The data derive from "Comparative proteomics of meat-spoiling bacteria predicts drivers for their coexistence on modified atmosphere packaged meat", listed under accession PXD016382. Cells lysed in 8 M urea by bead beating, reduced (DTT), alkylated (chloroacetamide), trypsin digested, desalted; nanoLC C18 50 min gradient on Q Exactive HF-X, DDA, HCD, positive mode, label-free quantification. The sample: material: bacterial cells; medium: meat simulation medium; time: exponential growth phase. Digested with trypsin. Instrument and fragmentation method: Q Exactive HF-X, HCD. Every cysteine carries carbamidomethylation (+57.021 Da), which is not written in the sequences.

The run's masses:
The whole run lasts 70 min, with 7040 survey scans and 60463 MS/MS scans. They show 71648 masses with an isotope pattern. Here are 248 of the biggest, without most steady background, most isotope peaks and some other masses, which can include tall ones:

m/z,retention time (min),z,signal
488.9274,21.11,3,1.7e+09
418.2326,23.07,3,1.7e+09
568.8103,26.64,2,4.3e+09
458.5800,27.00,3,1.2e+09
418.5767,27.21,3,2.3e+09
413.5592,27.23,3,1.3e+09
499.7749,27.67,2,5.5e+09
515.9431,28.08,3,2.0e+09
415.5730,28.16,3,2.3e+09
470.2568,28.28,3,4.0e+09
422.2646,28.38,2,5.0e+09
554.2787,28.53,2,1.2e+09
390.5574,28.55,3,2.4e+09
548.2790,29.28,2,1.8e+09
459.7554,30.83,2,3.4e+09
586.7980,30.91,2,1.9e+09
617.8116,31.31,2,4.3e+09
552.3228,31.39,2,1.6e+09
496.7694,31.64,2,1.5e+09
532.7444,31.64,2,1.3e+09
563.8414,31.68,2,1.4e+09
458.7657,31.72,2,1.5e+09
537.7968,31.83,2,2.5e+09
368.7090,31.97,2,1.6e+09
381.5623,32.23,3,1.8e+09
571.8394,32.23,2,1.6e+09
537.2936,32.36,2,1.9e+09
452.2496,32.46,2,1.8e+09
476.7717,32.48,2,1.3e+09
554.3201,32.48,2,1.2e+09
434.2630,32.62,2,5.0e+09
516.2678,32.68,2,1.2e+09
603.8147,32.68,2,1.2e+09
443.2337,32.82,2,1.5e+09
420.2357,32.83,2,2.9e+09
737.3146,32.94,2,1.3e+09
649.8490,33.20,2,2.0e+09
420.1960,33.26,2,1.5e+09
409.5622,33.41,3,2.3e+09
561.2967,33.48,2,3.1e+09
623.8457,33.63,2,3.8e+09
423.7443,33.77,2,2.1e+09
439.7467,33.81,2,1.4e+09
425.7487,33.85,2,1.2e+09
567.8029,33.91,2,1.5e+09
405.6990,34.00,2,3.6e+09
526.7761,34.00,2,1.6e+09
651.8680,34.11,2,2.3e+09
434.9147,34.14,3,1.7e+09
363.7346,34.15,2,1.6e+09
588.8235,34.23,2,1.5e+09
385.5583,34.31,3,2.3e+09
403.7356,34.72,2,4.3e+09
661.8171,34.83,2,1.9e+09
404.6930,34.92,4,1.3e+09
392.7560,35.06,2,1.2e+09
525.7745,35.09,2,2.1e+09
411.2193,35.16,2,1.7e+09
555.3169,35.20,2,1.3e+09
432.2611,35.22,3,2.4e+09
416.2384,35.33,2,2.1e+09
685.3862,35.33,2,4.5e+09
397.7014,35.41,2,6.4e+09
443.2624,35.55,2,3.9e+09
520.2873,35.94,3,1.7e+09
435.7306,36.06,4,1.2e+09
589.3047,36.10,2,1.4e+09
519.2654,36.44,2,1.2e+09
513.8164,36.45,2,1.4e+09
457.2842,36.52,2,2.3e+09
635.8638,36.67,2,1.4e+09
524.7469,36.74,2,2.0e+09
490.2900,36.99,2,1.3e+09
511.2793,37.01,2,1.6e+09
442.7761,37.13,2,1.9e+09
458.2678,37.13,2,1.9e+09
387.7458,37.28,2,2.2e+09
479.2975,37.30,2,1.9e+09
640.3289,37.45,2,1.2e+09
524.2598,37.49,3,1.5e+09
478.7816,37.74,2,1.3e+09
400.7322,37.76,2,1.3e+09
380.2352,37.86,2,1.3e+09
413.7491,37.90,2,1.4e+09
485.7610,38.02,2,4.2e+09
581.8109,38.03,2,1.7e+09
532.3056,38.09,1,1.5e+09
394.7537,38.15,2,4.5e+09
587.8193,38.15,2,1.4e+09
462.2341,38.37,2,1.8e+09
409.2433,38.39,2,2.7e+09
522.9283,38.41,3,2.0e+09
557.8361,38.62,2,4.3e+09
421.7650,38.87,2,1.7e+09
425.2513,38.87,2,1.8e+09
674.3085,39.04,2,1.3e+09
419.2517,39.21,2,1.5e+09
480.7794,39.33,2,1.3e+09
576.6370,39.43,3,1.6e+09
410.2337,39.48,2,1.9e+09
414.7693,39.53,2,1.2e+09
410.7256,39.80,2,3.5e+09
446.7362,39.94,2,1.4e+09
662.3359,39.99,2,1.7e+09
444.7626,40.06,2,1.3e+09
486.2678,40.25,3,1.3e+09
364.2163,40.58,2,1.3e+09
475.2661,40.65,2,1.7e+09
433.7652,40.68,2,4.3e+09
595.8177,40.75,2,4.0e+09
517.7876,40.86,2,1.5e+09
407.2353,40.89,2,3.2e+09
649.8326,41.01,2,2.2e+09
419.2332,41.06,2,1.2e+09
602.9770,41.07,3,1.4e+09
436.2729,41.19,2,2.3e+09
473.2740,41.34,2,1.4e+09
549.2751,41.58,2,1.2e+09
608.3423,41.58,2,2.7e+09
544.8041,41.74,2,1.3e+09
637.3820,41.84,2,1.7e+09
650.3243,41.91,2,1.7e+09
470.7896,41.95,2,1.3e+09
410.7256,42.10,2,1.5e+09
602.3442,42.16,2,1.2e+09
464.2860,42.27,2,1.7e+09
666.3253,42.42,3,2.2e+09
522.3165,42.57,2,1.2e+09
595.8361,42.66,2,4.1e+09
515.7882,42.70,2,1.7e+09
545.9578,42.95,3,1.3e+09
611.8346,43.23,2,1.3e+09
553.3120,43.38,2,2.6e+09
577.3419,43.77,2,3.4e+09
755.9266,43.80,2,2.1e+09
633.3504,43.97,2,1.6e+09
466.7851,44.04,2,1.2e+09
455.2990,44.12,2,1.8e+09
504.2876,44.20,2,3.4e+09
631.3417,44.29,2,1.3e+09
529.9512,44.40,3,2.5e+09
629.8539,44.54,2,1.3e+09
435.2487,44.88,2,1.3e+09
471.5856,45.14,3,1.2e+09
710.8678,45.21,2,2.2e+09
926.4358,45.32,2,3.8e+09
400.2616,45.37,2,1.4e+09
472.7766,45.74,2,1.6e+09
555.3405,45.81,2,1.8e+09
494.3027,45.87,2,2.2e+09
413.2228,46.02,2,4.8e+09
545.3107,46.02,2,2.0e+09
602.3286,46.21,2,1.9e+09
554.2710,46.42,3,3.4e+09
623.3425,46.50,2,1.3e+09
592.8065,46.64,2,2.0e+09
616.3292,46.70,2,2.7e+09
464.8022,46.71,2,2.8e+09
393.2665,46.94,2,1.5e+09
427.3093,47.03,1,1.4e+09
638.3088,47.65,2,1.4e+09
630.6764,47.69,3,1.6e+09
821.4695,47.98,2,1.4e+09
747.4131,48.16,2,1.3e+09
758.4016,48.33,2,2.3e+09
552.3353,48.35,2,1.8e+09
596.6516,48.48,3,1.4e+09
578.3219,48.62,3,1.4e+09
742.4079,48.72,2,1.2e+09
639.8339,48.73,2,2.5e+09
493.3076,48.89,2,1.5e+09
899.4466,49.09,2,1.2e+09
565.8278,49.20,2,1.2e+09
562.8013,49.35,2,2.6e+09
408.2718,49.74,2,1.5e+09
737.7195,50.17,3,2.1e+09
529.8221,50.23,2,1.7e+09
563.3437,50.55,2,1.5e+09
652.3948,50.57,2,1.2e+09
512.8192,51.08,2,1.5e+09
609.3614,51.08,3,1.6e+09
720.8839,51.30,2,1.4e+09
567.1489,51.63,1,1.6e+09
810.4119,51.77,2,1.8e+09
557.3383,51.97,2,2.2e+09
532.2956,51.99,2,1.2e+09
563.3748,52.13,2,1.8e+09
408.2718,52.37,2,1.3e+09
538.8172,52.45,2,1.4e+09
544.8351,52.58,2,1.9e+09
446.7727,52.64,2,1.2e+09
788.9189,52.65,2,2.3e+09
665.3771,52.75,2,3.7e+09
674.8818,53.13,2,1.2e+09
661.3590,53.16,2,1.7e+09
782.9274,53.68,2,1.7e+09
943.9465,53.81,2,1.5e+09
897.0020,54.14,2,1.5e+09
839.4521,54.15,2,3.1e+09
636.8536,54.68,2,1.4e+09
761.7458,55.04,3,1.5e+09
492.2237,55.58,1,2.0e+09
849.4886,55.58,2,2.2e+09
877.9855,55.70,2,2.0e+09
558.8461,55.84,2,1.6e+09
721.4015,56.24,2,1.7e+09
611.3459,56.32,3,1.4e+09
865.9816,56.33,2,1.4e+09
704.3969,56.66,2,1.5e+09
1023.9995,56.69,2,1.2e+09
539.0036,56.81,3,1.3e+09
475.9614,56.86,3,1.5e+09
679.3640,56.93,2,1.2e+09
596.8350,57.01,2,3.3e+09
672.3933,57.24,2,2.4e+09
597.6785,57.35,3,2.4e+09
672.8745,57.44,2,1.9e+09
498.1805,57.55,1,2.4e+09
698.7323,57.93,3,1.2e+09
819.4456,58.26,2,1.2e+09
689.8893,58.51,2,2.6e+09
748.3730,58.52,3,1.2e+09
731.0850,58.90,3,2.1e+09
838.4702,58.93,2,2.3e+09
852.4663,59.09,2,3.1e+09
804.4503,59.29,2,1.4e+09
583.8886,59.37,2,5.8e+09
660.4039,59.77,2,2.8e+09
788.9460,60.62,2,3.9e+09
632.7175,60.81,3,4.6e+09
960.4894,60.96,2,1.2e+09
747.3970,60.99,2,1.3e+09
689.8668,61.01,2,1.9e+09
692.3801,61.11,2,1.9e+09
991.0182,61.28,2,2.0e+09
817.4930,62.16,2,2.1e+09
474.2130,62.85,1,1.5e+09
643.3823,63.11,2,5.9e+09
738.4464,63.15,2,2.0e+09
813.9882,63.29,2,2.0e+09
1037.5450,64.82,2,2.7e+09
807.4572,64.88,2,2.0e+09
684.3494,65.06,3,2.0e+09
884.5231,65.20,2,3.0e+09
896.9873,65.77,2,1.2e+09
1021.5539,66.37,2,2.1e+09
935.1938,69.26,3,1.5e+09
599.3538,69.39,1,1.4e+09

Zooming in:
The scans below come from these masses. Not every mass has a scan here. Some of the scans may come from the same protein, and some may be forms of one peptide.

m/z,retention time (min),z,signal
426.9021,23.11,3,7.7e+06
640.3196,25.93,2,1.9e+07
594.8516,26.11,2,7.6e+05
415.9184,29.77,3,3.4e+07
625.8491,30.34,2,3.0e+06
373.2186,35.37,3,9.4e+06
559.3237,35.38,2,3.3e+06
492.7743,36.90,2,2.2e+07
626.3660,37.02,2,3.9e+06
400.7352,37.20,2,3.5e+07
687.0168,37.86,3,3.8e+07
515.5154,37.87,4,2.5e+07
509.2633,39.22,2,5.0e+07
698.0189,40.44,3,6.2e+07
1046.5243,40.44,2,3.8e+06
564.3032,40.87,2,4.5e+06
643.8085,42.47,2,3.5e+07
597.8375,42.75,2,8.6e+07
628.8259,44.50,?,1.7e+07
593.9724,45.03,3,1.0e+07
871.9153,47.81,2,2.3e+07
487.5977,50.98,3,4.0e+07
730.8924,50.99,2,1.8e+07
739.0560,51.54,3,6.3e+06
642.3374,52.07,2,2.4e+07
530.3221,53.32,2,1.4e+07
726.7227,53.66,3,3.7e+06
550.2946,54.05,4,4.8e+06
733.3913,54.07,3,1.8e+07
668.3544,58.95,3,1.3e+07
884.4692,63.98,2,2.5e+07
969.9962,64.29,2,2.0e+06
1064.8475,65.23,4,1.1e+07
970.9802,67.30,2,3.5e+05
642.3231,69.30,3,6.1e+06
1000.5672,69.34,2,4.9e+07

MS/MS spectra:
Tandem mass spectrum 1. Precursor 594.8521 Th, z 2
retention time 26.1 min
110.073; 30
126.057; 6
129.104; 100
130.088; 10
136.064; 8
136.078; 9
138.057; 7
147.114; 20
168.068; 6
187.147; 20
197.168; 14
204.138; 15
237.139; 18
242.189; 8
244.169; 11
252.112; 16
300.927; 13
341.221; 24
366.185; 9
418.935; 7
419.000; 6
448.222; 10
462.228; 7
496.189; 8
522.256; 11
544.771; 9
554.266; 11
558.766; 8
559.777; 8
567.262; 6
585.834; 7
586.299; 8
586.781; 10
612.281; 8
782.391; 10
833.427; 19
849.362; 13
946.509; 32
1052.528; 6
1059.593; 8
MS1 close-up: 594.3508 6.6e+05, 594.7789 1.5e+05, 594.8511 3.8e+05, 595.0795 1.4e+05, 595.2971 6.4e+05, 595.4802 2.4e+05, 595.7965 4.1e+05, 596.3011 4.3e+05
Matched peaks: [(129.104, "y1-H2O"), (130.088, "y1-NH3"), (147.114, "y1"), (204.138, "y2"), (242.189, "b2"), (585.834, "precursor-NH3++"), (833.427, "y8"), (946.509, "y9"), (1059.593, "y10")]
Suggested sequence: KIISNNNSIGK with an M+1 precursor (prob. 0.99)

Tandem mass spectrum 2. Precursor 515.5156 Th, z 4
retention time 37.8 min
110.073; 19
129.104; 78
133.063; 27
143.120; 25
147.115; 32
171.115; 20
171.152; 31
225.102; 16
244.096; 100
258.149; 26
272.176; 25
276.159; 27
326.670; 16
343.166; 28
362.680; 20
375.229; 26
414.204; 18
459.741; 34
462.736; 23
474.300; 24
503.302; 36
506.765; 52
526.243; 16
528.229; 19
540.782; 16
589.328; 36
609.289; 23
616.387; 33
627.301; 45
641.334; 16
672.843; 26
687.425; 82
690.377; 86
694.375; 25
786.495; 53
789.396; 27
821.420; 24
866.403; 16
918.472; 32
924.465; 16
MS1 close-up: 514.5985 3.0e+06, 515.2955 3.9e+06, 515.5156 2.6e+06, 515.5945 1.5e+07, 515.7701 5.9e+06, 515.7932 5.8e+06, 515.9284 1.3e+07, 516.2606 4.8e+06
Matched peaks: [(110.073, "immonium H"), (272.176, "y2"), (462.736, "y8++"), (540.782, "y10++"), (694.375, "y6"), (866.403, "b8"), (924.465, "y8")]
Suggested sequence: AYKEDTSALGVTEADVHPR (prob. 0.90)
Likely interfering peptide: DQVAITAGVR/2 at m/z 515.29, with b2 244.096, b3 343.166, b4 414.204, y5 503.302, y6 616.387, y7 687.425, y8 786.495

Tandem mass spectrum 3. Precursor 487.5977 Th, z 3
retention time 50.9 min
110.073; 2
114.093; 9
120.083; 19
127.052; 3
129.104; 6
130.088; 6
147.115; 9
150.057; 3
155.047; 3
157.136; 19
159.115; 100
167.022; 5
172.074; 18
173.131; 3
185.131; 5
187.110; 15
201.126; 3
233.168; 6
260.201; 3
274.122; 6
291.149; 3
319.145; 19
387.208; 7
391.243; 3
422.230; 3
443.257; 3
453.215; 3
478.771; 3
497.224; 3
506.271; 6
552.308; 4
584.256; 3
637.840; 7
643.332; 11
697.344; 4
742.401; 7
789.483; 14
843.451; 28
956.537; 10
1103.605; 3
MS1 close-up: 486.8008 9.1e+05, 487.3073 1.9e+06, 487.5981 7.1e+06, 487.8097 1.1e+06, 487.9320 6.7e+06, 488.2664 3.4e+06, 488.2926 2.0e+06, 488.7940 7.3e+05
Matched peaks: [(110.073, "immonium H"), (120.083, "immonium F"), (129.104, "y1-H2O"), (130.088, "y1-NH3"), (147.115, "y1"), (159.115, "a2"), (172.074, "internal GN"), (173.131, "internal TV-CO"), (187.110, "b2"), (201.126, "internal TV"), (260.201, "y2"), (319.145, "internal GNF"), (391.243, "y3"), (422.230, "y7++"), (453.215, "internal TVHD"), (478.771, "y8++"), (497.224, "internal HDML"), (506.271, "y4"), (552.308, "y9++"), (637.840, "y11++"), (643.332, "y5"), (742.401, "y6"), (843.451, "y7"), (956.537, "y8"), (1103.605, "y9")]
Suggested sequence: SVGNFITVHDMLK (prob. 0.99)

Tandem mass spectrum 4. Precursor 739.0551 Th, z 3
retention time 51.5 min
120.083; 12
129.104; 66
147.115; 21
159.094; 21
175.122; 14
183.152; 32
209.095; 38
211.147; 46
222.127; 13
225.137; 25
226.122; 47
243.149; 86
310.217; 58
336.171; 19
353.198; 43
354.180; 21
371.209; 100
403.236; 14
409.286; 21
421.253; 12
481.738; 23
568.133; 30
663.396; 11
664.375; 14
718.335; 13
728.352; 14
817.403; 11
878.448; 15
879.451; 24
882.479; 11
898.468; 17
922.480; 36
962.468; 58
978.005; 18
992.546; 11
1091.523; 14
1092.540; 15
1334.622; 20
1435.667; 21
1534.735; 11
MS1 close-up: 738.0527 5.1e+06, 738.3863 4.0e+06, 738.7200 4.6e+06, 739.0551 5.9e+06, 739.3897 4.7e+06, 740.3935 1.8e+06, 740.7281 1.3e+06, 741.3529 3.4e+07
Matched peaks: [(120.083, "immonium F"), (129.104, "y1-H2O"), (147.115, "y1"), (159.094, "immonium W"), (183.152, "internal PI-CO"), (211.147, "internal PI"), (225.137, "b2-H2O"), (226.122, "b2-NH3"), (243.149, "b2"), (310.217, "internal PIV"), (353.198, "b3-H2O"), (354.180, "b3-NH3"), (371.209, "b3"), (409.286, "internal PIVV"), (481.738, "y7++"), (663.396, "b6-NH3"), (718.335, "y11++"), (728.352, "y5"), (817.403, "y13++"), (898.468, "y7-CH4SO"), (922.480, "y15++"), (962.468, "y7"), (1091.523, "y8"), (1334.622, "y10"), (1435.667, "y11"), (1534.735, "y12")]
Suggested sequence: NKQPIVVTGWEPHWM(ox)FTK with an M+1 precursor (prob. 0.85) or NKQPIVVTGWEPHW(ox)MFTK with an M+1 precursor (prob. 0.15)
Positional isomers that this scan does not fully resolve.

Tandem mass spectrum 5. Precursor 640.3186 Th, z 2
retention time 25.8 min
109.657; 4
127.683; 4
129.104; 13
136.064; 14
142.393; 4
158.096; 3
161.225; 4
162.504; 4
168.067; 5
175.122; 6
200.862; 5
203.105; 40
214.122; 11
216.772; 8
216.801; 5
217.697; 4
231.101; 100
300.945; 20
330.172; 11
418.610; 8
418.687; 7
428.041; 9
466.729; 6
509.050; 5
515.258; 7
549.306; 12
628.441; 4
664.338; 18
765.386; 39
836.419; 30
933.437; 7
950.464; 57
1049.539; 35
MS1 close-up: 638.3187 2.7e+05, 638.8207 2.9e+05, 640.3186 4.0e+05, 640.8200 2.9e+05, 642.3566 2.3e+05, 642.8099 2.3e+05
Matched peaks: [(158.096, "y1-NH3"), (175.122, "y1"), (203.105, "a2"), (214.122, "internal VN"), (231.101, "b2"), (330.172, "b3"), (466.729, "y9-H2O++"), (515.258, "b5"), (549.306, "y5"), (664.338, "y6"), (765.386, "y7"), (836.419, "y8"), (933.437, "y9-NH3"), (950.464, "y9"), (1049.539, "y10")]
Suggested sequence: TEVNATDTTATR (prob. 0.99)

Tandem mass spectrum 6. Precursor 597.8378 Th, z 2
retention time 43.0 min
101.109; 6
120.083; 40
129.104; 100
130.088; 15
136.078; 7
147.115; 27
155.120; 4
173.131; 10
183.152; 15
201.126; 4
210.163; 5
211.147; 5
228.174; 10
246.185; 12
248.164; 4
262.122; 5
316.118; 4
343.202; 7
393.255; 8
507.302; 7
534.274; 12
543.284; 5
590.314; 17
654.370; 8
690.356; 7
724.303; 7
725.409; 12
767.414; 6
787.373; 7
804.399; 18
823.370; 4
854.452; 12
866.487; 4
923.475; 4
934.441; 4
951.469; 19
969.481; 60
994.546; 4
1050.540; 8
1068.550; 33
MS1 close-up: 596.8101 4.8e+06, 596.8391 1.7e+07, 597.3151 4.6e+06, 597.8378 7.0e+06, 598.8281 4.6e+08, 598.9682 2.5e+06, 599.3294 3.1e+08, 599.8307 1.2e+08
Matched peaks: [(136.078, "immonium Y"), (173.131, "a2"), (201.126, "b2"), (767.414, "y6"), (866.487, "y7"), (994.546, "y8")]
Suggested sequence: SIQVYNTLTR (prob. 0.70) or GGTIVFSSNGKK (prob. 0.10)
The fragments do not clearly separate these candidates.

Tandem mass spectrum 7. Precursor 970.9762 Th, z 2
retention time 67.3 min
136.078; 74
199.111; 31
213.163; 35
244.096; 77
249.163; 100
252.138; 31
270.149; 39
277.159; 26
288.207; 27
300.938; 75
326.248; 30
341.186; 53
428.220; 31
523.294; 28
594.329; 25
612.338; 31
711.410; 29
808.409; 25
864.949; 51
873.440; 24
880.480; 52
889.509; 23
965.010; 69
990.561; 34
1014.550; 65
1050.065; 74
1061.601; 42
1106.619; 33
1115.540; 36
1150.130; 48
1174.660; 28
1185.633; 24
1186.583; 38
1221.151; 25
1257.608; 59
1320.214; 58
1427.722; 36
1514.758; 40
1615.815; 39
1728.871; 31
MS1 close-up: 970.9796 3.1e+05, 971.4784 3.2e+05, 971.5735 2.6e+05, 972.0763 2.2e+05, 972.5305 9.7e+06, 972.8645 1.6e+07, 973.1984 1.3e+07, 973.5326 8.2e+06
Matched peaks: [(244.096, "b2")]
Suggested sequence: DQVGFGVLEAFM(ox)HAFEK (prob. 0.60)

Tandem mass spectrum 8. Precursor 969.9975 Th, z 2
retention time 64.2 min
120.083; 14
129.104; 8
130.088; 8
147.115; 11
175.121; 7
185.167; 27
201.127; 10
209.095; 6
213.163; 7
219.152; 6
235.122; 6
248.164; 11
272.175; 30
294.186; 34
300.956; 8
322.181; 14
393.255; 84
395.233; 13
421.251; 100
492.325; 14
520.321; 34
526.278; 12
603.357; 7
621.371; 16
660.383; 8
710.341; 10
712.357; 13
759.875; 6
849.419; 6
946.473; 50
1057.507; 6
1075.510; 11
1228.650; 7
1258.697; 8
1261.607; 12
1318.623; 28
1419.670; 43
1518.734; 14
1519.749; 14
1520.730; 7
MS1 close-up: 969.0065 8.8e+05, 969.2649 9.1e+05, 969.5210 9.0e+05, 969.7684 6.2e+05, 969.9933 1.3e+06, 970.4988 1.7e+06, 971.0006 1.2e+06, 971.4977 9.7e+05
Matched peaks: [(120.083, "immonium F"), (129.104, "y1-H2O"), (130.088, "y1-NH3"), (147.115, "y1"), (185.167, "internal IV-CO"), (201.127, "internal VT"), (209.095, "b2"), (213.163, "internal IV"), (235.122, "internal PH"), (248.164, "y2"), (294.186, "a3"), (322.181, "b3"), (393.255, "a4"), (395.233, "y3"), (421.251, "b4"), (492.325, "a5"), (520.321, "b5"), (526.278, "y4"), (603.357, "b6-H2O"), (621.371, "b6"), (660.383, "b7-H2O"), (710.341, "y11++"), (712.357, "y5"), (759.875, "y12++"), (849.419, "y6"), (946.473, "y7"), (1057.507, "y8-H2O"), (1075.510, "y8"), (1261.607, "y9"), (1318.623, "y10"), (1419.670, "y11"), (1518.734, "y12"), (1519.749, "y12 iso1")]
Suggested sequence: (pyro)-QPIVVTGWEPHWMFTK (prob. 0.99)

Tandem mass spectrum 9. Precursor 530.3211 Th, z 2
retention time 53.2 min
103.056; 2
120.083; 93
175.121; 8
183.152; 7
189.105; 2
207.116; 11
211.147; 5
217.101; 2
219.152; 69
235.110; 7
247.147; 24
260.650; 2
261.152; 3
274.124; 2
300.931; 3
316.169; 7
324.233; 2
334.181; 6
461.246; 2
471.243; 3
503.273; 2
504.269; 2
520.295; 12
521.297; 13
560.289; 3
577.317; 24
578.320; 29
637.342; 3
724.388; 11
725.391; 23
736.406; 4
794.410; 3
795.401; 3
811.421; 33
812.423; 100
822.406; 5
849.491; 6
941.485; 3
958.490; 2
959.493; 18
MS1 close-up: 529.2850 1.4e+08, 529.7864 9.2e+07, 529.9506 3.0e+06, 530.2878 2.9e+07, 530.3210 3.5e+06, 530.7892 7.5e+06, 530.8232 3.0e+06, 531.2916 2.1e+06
Matched peaks: [(120.083, "immonium F"), (175.121, "y1"), (183.152, "a2"), (211.147, "b2"), (324.233, "b3"), (637.342, "y5"), (736.406, "y6"), (849.491, "y7")]
Suggested sequence: PIIVFDTVR (prob. 0.55)

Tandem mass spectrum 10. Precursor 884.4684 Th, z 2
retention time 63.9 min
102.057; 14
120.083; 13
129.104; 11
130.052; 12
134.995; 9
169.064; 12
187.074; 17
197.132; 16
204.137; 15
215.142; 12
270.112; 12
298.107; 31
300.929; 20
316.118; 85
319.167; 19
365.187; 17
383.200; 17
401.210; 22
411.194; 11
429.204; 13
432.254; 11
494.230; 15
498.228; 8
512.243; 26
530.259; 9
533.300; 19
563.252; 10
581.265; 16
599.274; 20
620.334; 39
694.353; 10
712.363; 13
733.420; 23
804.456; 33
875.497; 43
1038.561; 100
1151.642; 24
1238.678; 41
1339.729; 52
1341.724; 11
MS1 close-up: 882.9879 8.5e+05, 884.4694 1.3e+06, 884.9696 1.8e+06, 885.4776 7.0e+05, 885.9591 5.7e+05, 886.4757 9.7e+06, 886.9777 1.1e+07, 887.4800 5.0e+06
Matched peaks: [(102.057, "a1"), (129.104, "y1-H2O"), (169.064, "b2-H2O"), (187.074, "b2"), (197.132, "internal IT-H2O"), (204.137, "y2"), (215.142, "internal IT"), (298.107, "b3-H2O"), (316.118, "b3"), (319.167, "y3"), (401.210, "a4"), (411.194, "b4-H2O"), (429.204, "b4"), (432.254, "y4"), (512.243, "b5-H2O"), (530.259, "b5"), (533.300, "y5"), (599.274, "b6-H2O"), (620.334, "y6"), (712.363, "b7-H2O"), (733.420, "y7"), (804.456, "y8"), (875.497, "y9"), (1038.561, "y10"), (1151.642, "y11"), (1238.678, "y12"), (1339.729, "y13")]
Suggested sequence: EGEITSIYAALSTLDGK (prob. 0.99)

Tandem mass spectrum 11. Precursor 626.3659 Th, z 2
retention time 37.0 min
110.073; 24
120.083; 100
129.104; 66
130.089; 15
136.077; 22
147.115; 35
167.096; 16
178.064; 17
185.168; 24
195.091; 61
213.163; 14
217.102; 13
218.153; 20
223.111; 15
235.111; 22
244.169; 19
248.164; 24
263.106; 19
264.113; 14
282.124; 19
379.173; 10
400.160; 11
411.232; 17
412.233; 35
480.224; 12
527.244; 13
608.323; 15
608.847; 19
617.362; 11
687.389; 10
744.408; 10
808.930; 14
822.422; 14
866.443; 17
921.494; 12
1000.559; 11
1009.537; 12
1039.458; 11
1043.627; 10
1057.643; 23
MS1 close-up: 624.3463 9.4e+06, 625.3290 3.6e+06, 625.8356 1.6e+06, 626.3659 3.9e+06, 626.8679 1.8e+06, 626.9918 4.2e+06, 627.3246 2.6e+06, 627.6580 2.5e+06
Matched peaks: [(110.073, "immonium H"), (129.104, "y1-H2O"), (130.089, "y1-NH3"), (147.115, "y1"), (167.096, "a2"), (195.091, "b2"), (218.153, "y2"), (264.113, "b3-H2O"), (282.124, "b3"), (617.362, "precursor-H2O++"), (822.422, "b8"), (921.494, "b9"), (1057.643, "y10")]
Suggested sequence: GHSIQEAVVIAK (prob. 0.99)

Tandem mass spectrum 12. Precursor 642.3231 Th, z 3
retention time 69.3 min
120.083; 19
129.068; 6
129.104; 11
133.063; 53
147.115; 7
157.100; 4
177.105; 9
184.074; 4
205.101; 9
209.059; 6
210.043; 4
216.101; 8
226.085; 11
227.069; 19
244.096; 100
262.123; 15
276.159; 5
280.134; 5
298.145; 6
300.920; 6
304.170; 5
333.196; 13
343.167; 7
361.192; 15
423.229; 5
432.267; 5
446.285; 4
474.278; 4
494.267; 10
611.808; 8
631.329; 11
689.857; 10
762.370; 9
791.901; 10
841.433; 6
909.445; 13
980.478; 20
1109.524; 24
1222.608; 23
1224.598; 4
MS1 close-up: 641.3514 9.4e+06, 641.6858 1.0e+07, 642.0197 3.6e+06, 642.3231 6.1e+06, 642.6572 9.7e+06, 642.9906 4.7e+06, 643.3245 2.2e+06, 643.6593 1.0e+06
Matched peaks: [(120.083, "immonium F"), (129.104, "y1-H2O"), (147.115, "y1"), (157.100, "internal VG"), (177.105, "internal GF-CO"), (205.101, "internal GF"), (216.101, "a2"), (226.085, "b2-H2O"), (227.069, "b2-NH3"), (244.096, "b2"), (262.123, "internal GFG"), (276.159, "y2"), (304.170, "internal VGF"), (343.167, "b3"), (361.192, "internal VGFG"), (423.229, "y3"), (494.267, "y4"), (611.808, "y10++"), (631.329, "y5"), (689.857, "y12++"), (762.370, "y6"), (791.901, "y14++"), (841.433, "y15++"), (909.445, "y7"), (980.478, "y8"), (1109.524, "y9"), (1222.608, "y10")]
Suggested sequence: DQVGFGVLEAFMHAFEK (prob. 0.99)

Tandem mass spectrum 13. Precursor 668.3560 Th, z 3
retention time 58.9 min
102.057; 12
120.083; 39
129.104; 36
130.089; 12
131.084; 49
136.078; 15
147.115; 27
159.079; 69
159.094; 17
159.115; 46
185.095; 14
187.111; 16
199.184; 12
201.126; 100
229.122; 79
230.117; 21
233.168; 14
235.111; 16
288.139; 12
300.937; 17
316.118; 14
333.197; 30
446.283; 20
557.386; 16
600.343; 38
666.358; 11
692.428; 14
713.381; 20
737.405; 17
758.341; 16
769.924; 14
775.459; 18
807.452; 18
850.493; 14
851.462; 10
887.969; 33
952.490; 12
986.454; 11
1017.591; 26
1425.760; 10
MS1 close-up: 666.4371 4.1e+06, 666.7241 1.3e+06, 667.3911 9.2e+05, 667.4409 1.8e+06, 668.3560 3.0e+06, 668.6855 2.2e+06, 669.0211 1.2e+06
Matched peaks: [(102.057, "immonium E"), (120.083, "immonium F"), (129.104, "y1-H2O"), (130.089, "y1-NH3"), (147.115, "y1"), (159.094, "immonium W"), (201.126, "a2"), (229.122, "b2"), (316.118, "internal EAD"), (333.197, "y2"), (446.283, "y3"), (692.428, "y5"), (807.452, "y6"), (887.969, "y15++"), (952.490, "y16++"), (986.454, "b9"), (1017.591, "y8")]
Suggested sequence: VEADEAKQDPLDFVLWK (prob. 0.90)

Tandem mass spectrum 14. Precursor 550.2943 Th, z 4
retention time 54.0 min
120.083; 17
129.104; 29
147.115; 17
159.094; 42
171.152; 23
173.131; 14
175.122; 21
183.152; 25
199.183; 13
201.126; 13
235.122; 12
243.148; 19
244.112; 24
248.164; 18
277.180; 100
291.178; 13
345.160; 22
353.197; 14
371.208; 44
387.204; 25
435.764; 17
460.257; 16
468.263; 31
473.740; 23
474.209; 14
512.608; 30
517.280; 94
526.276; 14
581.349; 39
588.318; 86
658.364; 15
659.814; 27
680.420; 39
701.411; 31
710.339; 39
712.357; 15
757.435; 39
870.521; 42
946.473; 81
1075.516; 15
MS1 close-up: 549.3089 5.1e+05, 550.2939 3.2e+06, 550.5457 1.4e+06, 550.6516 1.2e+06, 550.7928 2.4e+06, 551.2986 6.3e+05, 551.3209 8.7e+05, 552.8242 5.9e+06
Against scan 8, this peptide measures about 259.17 Da heavier. Recurring here: scan 8's y1, y2, y4, y5, y7, y8 and y11++. Moved by the same mass: scan 8's b2 to 468.263 (b4 here), b3 to 581.349 (b5 here), b4 to 680.420 (b6 here).
Matched peaks: [(120.083, "immonium F"), (129.104, "y1-H2O"), (147.115, "y1"), (159.094, "immonium W"), (173.131, "internal VT-CO"), (201.126, "internal VT"), (235.122, "internal PH"), (243.148, "b2"), (244.112, "internal GW"), (248.164, "y2"), (291.178, "b5++"), (345.160, "internal TGW"), (353.197, "b3-H2O"), (371.208, "b3"), (468.263, "b4"), (473.740, "y7++"), (526.276, "y4"), (581.349, "b5"), (659.814, "y10++"), (680.420, "b6"), (710.339, "y11++"), (712.357, "y5"), (946.473, "y7"), (1075.516, "y8")]
Suggested sequence: NKQPIVVTGWEPHWMFTK (prob. 0.99)

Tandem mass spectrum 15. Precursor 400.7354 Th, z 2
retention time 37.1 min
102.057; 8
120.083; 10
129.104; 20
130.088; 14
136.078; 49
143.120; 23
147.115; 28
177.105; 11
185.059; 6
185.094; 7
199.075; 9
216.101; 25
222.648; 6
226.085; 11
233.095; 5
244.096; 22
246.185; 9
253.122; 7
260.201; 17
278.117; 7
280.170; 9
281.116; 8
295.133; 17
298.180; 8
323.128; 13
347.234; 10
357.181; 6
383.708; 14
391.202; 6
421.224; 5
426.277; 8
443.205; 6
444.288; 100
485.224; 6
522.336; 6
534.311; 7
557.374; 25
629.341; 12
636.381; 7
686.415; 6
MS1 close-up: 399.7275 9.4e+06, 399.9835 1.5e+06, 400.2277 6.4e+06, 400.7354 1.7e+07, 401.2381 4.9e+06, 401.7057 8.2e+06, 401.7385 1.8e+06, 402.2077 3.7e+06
Matched peaks: [(102.057, "immonium E"), (129.104, "y1-H2O"), (130.088, "y1-NH3"), (147.115, "y1"), (185.094, "internal PS"), (216.101, "a2"), (222.648, "y4++"), (226.085, "b2-H2O"), (244.096, "b2"), (260.201, "y2"), (280.170, "internal LPS-H2O"), (298.180, "internal LPS"), (347.234, "y3"), (357.181, "b3"), (426.277, "y4-H2O"), (444.288, "y4"), (557.374, "y5"), (686.415, "y6")]
Suggested sequence: NELPSIK (prob. 0.99)

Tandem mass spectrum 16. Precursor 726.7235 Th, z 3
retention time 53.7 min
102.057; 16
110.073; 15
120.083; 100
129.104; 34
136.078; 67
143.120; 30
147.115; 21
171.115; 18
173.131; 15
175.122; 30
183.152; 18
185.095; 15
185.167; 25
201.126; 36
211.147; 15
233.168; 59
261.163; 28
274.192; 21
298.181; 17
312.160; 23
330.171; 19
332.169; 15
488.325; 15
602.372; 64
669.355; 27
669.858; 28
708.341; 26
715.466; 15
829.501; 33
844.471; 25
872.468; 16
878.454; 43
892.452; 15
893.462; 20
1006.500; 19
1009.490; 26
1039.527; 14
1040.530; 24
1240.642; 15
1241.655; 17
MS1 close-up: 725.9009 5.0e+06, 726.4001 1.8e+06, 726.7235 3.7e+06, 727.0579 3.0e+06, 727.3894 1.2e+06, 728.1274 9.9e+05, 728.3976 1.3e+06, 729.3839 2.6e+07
Matched peaks: [(102.057, "immonium E"), (120.083, "immonium F"), (175.122, "y1"), (233.168, "a2"), (261.163, "b2"), (274.192, "y2"), (488.325, "y4"), (602.372, "y5"), (829.501, "y7"), (844.471, "y16++"), (872.468, "b8")]
Suggested sequence: FLDDPKGVFGGSENINTIVR (prob. 0.90)

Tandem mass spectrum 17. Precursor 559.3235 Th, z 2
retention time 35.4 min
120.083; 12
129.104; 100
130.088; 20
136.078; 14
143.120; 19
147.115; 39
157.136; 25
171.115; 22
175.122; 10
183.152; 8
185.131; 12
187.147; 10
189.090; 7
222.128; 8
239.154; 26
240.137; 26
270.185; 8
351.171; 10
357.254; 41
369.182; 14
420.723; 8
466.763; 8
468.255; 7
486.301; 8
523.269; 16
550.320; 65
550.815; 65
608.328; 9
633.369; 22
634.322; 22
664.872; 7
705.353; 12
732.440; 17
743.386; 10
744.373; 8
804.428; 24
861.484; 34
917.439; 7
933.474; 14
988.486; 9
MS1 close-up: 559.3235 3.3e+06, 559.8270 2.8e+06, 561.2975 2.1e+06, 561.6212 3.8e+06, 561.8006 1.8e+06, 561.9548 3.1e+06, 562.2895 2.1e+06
Matched peaks: [(120.083, "immonium F"), (129.104, "y1-H2O"), (130.088, "y1-NH3"), (147.115, "y1"), (239.154, "b2-H2O"), (240.137, "b2-NH3"), (357.254, "y3"), (369.182, "b3-NH3"), (420.723, "b7-H2O++"), (468.255, "b4-NH3"), (486.301, "y4"), (550.320, "precursor-H2O++"), (550.815, "precursor-NH3++"), (633.369, "y5"), (732.440, "y6"), (743.386, "b6-H2O"), (744.373, "b6-NH3"), (861.484, "y7")]
Suggested sequence: QKEVFEPIK (prob. 0.99)

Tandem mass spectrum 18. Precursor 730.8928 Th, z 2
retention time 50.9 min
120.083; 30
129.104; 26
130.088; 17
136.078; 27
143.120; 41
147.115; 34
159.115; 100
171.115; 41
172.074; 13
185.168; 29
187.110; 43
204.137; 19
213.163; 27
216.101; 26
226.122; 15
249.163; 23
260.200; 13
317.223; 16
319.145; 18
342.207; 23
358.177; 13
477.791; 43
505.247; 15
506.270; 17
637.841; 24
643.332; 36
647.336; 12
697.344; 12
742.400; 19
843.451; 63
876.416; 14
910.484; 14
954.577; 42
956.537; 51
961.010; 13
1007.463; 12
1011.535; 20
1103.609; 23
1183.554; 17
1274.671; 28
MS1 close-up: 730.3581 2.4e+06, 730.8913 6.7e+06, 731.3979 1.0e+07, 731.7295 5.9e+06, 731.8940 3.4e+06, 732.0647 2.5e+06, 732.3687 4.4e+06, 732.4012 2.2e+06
The same neutral mass as scan 3, in a different charge state and at about the same time. Shared peaks include scan 3's y2, y4, y5, y6, y7, y8, y9 and y11++.
Matched peaks: [(120.083, "immonium F"), (129.104, "y1-H2O"), (130.088, "y1-NH3"), (147.115, "y1"), (159.115, "a2"), (172.074, "internal GN"), (187.110, "b2"), (226.122, "b3-H2O"), (260.200, "y2"), (319.145, "internal GNF"), (358.177, "b4"), (505.247, "b5"), (506.270, "y4"), (637.841, "y11++"), (643.332, "y5"), (742.400, "y6"), (843.451, "y7"), (956.537, "y8"), (1103.609, "y9"), (1274.671, "y11")]
Suggested sequence: SVGNFITVHDMLK (prob. 0.99)

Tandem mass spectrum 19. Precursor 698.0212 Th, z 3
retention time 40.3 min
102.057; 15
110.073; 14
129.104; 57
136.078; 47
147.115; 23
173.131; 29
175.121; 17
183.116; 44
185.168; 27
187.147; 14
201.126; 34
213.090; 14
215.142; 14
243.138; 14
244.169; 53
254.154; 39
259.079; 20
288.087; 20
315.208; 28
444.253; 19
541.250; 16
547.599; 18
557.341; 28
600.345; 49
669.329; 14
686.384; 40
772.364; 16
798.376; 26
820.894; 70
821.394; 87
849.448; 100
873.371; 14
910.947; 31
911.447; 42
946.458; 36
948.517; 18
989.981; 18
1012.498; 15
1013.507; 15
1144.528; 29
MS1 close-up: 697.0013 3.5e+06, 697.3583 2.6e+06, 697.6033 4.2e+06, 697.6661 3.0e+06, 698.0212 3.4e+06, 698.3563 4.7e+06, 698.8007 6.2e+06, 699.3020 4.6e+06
Matched peaks: [(102.057, "immonium E"), (129.104, "y1-H2O"), (136.078, "immonium Y"), (147.115, "y1"), (173.131, "a2"), (183.116, "b2-H2O"), (201.126, "b2"), (213.090, "internal PD"), (215.142, "internal EI-CO"), (243.138, "internal EI"), (244.169, "y2"), (254.154, "b3-H2O"), (315.208, "y3"), (444.253, "y4"), (557.341, "y5"), (686.384, "y6"), (849.448, "y7"), (910.947, "y16++"), (911.447, "y16++ iso1"), (946.458, "y17++"), (948.517, "y8"), (989.981, "y18++"), (1144.528, "b11")]
Suggested sequence: ISAPDKDSESNVYEIEAPK (prob. 0.99)

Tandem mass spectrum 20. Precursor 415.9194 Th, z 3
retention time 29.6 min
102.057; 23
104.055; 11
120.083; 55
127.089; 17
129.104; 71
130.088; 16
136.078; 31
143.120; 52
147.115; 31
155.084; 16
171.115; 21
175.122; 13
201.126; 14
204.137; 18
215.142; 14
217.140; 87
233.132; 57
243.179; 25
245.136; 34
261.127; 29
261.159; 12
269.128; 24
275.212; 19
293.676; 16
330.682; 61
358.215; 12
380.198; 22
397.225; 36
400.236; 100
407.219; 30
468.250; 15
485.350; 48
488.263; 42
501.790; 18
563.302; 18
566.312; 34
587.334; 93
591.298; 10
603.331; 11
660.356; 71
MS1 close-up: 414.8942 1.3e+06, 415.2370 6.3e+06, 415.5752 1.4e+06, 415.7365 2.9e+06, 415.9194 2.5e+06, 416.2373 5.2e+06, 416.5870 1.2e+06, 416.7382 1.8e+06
Matched peaks: [(120.083, "immonium F"), (130.088, "y1-NH3"), (147.115, "y1"), (243.179, "y4++"), (275.212, "y2"), (358.215, "a3"), (468.250, "b4-NH3"), (485.350, "y4")]
Suggested sequence: QKEVFEPIKK (prob. 0.90)

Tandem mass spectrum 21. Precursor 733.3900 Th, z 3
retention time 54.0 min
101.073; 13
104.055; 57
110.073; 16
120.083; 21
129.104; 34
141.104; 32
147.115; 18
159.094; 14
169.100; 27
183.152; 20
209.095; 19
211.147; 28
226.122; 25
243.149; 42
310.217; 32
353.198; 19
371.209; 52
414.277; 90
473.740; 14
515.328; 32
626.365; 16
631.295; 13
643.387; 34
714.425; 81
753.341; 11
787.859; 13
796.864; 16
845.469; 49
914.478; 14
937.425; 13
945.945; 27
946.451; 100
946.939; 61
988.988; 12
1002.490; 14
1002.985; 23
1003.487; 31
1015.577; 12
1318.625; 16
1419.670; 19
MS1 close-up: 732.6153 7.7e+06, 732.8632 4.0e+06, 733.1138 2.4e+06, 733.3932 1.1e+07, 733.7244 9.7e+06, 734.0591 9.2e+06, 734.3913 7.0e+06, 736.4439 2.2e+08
Same neutral mass as scan 14, in a different charge state and at about the same time. The peaks in common include that scan's b2, b3, y1 and y7++.
Matched peaks: [(101.073, "immonium Q"), (104.055, "immonium M"), (110.073, "immonium H"), (120.083, "immonium F"), (129.104, "y1-H2O"), (147.115, "y1"), (159.094, "immonium W"), (226.122, "b2-NH3"), (243.149, "b2"), (310.217, "internal PIV"), (353.198, "b3-H2O"), (371.209, "b3"), (473.740, "y7++"), (914.478, "y15++"), (1318.625, "y10"), (1419.670, "y11")]
Suggested sequence: NKQPIVVTGWEPHWMFTK (prob. 0.90)

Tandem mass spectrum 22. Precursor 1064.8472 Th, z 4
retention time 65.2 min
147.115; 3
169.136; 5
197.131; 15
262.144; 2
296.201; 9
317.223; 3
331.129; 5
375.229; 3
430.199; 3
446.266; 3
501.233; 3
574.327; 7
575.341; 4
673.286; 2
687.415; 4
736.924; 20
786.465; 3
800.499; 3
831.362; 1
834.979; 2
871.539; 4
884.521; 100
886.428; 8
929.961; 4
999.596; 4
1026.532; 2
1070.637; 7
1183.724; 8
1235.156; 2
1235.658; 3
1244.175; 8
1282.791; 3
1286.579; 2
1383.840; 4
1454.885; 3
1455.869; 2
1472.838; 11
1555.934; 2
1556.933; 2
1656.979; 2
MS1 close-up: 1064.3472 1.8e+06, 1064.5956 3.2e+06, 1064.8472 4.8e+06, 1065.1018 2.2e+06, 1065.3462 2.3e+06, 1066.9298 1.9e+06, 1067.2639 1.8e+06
Matched peaks: nothing assigned
Suggested sequence: no reliable match

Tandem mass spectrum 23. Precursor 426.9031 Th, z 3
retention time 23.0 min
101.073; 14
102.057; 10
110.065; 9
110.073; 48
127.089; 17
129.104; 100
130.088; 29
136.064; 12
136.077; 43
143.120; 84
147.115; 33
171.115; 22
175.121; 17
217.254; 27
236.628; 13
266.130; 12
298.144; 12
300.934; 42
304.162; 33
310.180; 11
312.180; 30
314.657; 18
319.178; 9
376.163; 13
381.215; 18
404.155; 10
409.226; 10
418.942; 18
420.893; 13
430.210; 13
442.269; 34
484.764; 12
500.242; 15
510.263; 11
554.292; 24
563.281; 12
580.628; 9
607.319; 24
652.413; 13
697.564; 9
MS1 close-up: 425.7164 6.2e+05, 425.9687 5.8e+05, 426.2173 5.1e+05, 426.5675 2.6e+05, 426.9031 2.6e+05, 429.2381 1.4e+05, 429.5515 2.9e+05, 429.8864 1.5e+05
Matched peaks: [(102.057, "immonium E"), (129.104, "y1-H2O"), (130.088, "y1-NH3"), (136.077, "immonium Y"), (143.120, "a2"), (147.115, "y1"), (171.115, "b2"), (298.144, "internal PEA"), (304.162, "y5++"), (310.180, "y2"), (381.215, "y3"), (420.893, "precursor-NH3+++"), (484.764, "b9++"), (510.263, "y4"), (554.292, "y9++"), (607.319, "y5")]
Suggested sequence: GLKKDEPEAYK with an M+1 precursor (prob. 0.99)

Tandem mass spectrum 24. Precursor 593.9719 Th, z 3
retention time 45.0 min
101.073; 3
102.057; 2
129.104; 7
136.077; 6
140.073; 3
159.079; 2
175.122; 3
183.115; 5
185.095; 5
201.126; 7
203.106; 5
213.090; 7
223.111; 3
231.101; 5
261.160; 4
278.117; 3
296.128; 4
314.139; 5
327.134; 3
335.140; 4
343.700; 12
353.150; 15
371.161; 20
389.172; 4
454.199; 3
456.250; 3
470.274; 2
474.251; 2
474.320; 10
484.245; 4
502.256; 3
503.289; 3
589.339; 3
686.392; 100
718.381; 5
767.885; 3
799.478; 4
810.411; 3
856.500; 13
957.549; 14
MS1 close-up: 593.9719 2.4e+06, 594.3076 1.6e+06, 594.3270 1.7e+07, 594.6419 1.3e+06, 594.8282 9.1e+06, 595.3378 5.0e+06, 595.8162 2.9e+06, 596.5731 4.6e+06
Matched peaks: [(102.057, "a1"), (136.077, "immonium Y"), (201.126, "a2"), (261.160, "y2"), (454.199, "b4-H2O"), (503.289, "y4"), (718.381, "y6"), (767.885, "y13-NH3++"), (810.411, "b7-H2O")]
Suggested sequence: EVQDLKDYASQLENK (prob. 0.60)

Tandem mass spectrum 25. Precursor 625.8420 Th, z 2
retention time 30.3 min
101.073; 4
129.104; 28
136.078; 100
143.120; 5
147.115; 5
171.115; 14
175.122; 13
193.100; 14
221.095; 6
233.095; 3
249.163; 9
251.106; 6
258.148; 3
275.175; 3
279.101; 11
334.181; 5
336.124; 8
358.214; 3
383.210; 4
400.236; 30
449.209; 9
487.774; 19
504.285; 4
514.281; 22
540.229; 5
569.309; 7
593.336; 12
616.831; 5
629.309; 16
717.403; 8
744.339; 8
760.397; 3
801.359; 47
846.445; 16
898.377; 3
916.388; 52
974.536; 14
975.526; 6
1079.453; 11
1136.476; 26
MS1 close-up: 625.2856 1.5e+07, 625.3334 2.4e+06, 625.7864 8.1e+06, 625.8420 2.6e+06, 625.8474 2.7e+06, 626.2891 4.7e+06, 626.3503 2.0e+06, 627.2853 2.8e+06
Matched peaks: [(147.115, "y1"), (258.148, "y2-NH3"), (275.175, "y2"), (760.397, "y6")]
Suggested sequence: KM(ox)TLDELQQK with an M+1 precursor (prob. 0.30)

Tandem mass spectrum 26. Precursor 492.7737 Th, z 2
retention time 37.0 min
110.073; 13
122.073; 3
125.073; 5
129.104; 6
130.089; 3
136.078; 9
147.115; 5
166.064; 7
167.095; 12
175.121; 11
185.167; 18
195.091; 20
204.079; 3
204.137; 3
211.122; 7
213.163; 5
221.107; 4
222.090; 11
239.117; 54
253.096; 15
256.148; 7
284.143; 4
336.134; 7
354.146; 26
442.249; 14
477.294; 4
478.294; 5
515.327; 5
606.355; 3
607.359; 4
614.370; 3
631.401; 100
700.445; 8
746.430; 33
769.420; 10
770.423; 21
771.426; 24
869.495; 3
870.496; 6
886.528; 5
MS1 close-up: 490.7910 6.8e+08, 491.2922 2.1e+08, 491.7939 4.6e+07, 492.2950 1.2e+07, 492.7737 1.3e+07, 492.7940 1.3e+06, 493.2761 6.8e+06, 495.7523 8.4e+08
Matched peaks: [(110.073, "immonium H"), (175.121, "y1"), (185.167, "internal IV-CO"), (211.122, "a2"), (213.163, "internal IV"), (221.107, "b2-H2O"), (239.117, "b2"), (253.096, "internal HD"), (336.134, "b3-H2O"), (354.146, "b3"), (442.249, "y7++"), (614.370, "y5-NH3"), (631.401, "y5"), (746.430, "y6")]
Suggested sequence: THDPIVFR (prob. 0.99)

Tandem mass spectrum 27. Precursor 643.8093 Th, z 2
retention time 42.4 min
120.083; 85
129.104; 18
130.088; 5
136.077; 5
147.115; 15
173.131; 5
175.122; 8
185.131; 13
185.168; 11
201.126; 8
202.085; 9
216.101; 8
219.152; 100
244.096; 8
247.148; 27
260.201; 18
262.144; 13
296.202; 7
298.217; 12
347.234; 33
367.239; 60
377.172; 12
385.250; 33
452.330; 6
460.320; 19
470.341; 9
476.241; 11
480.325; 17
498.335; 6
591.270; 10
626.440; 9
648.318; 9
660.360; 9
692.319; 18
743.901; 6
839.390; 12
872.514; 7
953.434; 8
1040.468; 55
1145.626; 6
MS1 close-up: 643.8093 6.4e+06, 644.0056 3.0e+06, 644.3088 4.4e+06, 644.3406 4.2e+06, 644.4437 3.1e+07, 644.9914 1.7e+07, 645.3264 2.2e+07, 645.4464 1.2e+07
Matched peaks: [(120.083, "immonium F"), (129.104, "y1-H2O"), (130.088, "y1-NH3"), (147.115, "y1"), (202.085, "internal SN"), (219.152, "a2"), (247.148, "b2"), (262.144, "y2"), (377.172, "y3"), (476.241, "y4"), (591.270, "y5"), (692.319, "y6"), (839.390, "y7"), (953.434, "y8"), (1040.468, "y9")]
Suggested sequence: FVSNFTDVDDK (prob. 0.99)

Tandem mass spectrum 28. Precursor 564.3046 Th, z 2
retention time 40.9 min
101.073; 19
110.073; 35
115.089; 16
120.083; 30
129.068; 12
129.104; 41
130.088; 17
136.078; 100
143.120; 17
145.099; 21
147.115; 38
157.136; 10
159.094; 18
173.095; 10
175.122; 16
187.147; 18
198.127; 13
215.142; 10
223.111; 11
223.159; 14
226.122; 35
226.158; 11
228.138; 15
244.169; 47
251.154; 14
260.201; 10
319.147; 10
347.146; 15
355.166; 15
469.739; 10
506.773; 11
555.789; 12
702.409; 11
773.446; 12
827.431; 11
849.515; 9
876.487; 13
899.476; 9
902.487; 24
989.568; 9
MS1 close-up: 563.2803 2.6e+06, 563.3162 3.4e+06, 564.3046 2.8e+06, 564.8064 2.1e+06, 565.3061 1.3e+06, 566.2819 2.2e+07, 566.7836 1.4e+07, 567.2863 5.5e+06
Matched peaks: [(101.073, "immonium Q"), (129.104, "y1-H2O"), (130.088, "y1-NH3"), (147.115, "y1"), (159.094, "immonium W"), (198.127, "a2"), (226.122, "b2"), (260.201, "y2"), (355.166, "b3"), (506.773, "y9-H2O++"), (555.789, "precursor-NH3++"), (702.409, "y6"), (773.446, "y7"), (902.487, "y8")]
Suggested sequence: PQEAAANWIK (prob. 0.80)

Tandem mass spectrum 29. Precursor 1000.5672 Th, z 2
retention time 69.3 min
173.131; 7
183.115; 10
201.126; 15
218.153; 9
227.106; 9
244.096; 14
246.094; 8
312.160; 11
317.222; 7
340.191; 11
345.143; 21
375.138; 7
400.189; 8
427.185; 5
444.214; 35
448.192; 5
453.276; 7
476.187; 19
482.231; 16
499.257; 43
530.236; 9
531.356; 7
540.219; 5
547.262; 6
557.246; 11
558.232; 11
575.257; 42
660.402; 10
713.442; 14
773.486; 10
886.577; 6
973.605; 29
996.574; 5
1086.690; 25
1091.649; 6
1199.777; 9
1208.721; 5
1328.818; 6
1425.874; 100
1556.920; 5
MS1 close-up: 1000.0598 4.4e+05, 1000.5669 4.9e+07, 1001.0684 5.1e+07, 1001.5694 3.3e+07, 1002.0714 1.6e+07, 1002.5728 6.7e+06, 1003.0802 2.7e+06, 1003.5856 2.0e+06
Matched peaks: [(173.131, "a2"), (183.115, "b2-H2O"), (201.126, "b2"), (218.153, "y2"), (227.106, "internal PE"), (244.096, "internal EN"), (246.094, "internal NM"), (312.160, "b3-H2O"), (317.222, "y3"), (340.191, "internal PEI"), (345.143, "internal TEN"), (375.138, "internal ENM"), (427.185, "b4-NH3"), (444.214, "b4"), (453.276, "internal PEII"), (476.187, "internal TENM"), (531.356, "y5"), (547.262, "a5"), (557.246, "b5-H2O"), (558.232, "b5-NH3"), (575.257, "b5"), (660.402, "y6"), (713.442, "y13++"), (773.486, "y7"), (886.577, "y8"), (973.605, "y9"), (1086.690, "y10"), (1199.777, "y11"), (1328.818, "y12"), (1425.874, "y13"), (1556.920, "y14")]
Suggested sequence: VTENMPEIISLIETLVAK (prob. 0.99)

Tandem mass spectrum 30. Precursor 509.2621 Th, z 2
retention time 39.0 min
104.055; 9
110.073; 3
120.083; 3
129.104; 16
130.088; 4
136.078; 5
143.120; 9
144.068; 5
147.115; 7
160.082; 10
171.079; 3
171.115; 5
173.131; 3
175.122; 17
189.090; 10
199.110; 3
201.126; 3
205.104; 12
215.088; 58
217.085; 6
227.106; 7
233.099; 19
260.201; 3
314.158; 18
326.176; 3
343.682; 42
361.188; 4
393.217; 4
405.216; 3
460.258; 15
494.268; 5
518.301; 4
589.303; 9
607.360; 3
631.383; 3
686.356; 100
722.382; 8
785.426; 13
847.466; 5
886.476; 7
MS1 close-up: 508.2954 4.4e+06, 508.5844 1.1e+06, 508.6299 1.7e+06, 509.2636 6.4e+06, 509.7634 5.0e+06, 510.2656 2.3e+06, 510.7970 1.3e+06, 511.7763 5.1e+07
Matched peaks: [(104.055, "immonium M"), (143.120, "internal VA-CO"), (171.115, "internal VA"), (173.131, "internal TV-CO"), (175.122, "y1"), (199.110, "internal PE-CO"), (201.126, "internal TV"), (205.104, "a2"), (215.088, "b2-H2O"), (227.106, "internal PE"), (233.099, "b2"), (314.158, "b3-H2O"), (326.176, "internal VPE"), (343.682, "y6++"), (361.188, "y3"), (393.217, "y7++"), (460.258, "y4"), (589.303, "y5"), (686.356, "y6"), (785.426, "y7"), (886.476, "y8")]
Suggested sequence: MTVPEVADR (prob. 0.99)

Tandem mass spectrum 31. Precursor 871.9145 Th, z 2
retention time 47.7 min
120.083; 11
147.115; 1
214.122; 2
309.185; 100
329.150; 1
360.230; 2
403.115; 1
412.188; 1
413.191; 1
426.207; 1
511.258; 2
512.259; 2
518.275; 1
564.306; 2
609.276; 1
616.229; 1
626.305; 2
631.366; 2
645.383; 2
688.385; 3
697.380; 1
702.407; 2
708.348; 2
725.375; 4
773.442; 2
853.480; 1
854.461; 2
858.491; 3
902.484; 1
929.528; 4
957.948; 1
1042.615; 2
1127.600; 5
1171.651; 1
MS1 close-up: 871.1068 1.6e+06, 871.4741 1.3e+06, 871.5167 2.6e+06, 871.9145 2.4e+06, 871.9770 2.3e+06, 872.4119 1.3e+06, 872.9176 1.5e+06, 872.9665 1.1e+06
Matched peaks: [(147.115, "y1"), (214.122, "b2"), (329.150, "b3"), (564.306, "y10++"), (616.229, "b6"), (631.366, "y5"), (702.407, "y6"), (773.442, "y7"), (902.484, "y8"), (1127.600, "y10")]
Suggested sequence: VNDGDDPQEAAANWIK (prob. 0.90)

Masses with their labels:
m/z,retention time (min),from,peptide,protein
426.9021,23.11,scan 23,GLKKDEPEAYK with an M+1 precursor,opuAC
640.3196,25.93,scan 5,TEVNATDTTATR,Cell shape determination factor (A0A2X0QLB5)
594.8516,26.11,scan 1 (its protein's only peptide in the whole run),KIISNNNSIGK with an M+1 precursor,MepB protein (A0A1D2LGJ7) (rests on one peptide)
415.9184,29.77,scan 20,QKEVFEPIKK,cysS
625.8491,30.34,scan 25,KM(ox)TLDELQQK with an M+1 precursor (only a guess),"Cell shape determination factor (A0A2X0QLB5), if the peptide is right"
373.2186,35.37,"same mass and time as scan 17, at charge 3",QKEVFEPIK,cysS
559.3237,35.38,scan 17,QKEVFEPIK,cysS
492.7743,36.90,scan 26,THDPIVFR,cysS
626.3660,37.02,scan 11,GHSIQEAVVIAK,thiD
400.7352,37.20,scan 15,NELPSIK,Cell shape determination factor (A0A2X0QLB5)
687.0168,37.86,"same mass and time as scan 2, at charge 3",AYKEDTSALGVTEADVHPR,cysS
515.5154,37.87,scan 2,AYKEDTSALGVTEADVHPR,cysS
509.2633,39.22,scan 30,MTVPEVADR,cysS
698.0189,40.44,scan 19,ISAPDKDSESNVYEIEAPK,Cell shape determination factor (A0A2X0QLB5)
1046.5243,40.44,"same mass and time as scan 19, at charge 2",ISAPDKDSESNVYEIEAPK,Cell shape determination factor (A0A2X0QLB5)
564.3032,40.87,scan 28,PQEAAANWIK (uncertain),"opuAC, if the peptide is right"
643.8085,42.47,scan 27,FVSNFTDVDDK,cysS
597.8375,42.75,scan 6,SIQVYNTLTR (uncertain),"cysS, if the peptide is right"
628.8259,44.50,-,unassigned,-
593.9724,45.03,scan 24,EVQDLKDYASQLENK (uncertain),"Uncharacterized protein (A0A1D2LPM0), if the peptide is right"
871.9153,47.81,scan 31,VNDGDDPQEAAANWIK,opuAC
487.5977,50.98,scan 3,SVGNFITVHDMLK,cysS
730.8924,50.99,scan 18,SVGNFITVHDMLK,cysS
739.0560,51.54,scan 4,NKQPIVVTGWEPHWM(ox)FTK with an M+1 precursor (site uncertain),opuAC
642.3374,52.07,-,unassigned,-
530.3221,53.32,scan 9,PIIVFDTVR (uncertain),"cysS, if the peptide is right"
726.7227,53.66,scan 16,FLDDPKGVFGGSENINTIVR,opuAC
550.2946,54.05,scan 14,NKQPIVVTGWEPHWMFTK,opuAC
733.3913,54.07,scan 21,NKQPIVVTGWEPHWMFTK,opuAC
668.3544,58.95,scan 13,VEADEAKQDPLDFVLWK,cysS
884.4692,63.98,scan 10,EGEITSIYAALSTLDGK,Uncharacterized protein (A0A1D2LPM0)
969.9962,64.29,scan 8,(pyro)-QPIVVTGWEPHWMFTK,opuAC
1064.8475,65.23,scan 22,unassigned,-
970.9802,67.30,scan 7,DQVGFGVLEAFM(ox)HAFEK (uncertain),"cysS, if the peptide is right"
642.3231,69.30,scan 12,DQVGFGVLEAFMHAFEK,cysS
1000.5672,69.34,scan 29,VTENMPEIISLIETLVAK,cysS

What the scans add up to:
- Scans 2, 3, 12, 13, 17, 18, 20, 26, 27, 29 and 30: 10 peptides of Cysteine--tRNA ligase (cysS, A0A1D2LV38). These scans cover residues 12-21, 64-74, 84-92, 96-132, 169-185, 270-290 and 386-402 of its 472 residues. Scans 6, 7 and 9 may belong here too.
- Scans 4, 8, 14, 16, 21, 23 and 31: 5 peptides of Glycine/betaine ABC transporter (opuAC, A0A1D2K3G7). These scans cover residues 87-104, 109-128, 130-140 and 159-174 of its 297 residues. Scan 28 may belong here too.
- Scans 5, 15 and 19: 3 peptides of Cell shape determination factor (BTBSAS_30149, A0A2X0QLB5). These scans cover residues 74-92 and 187-205 of its 290 residues. Scan 25 may belong here too.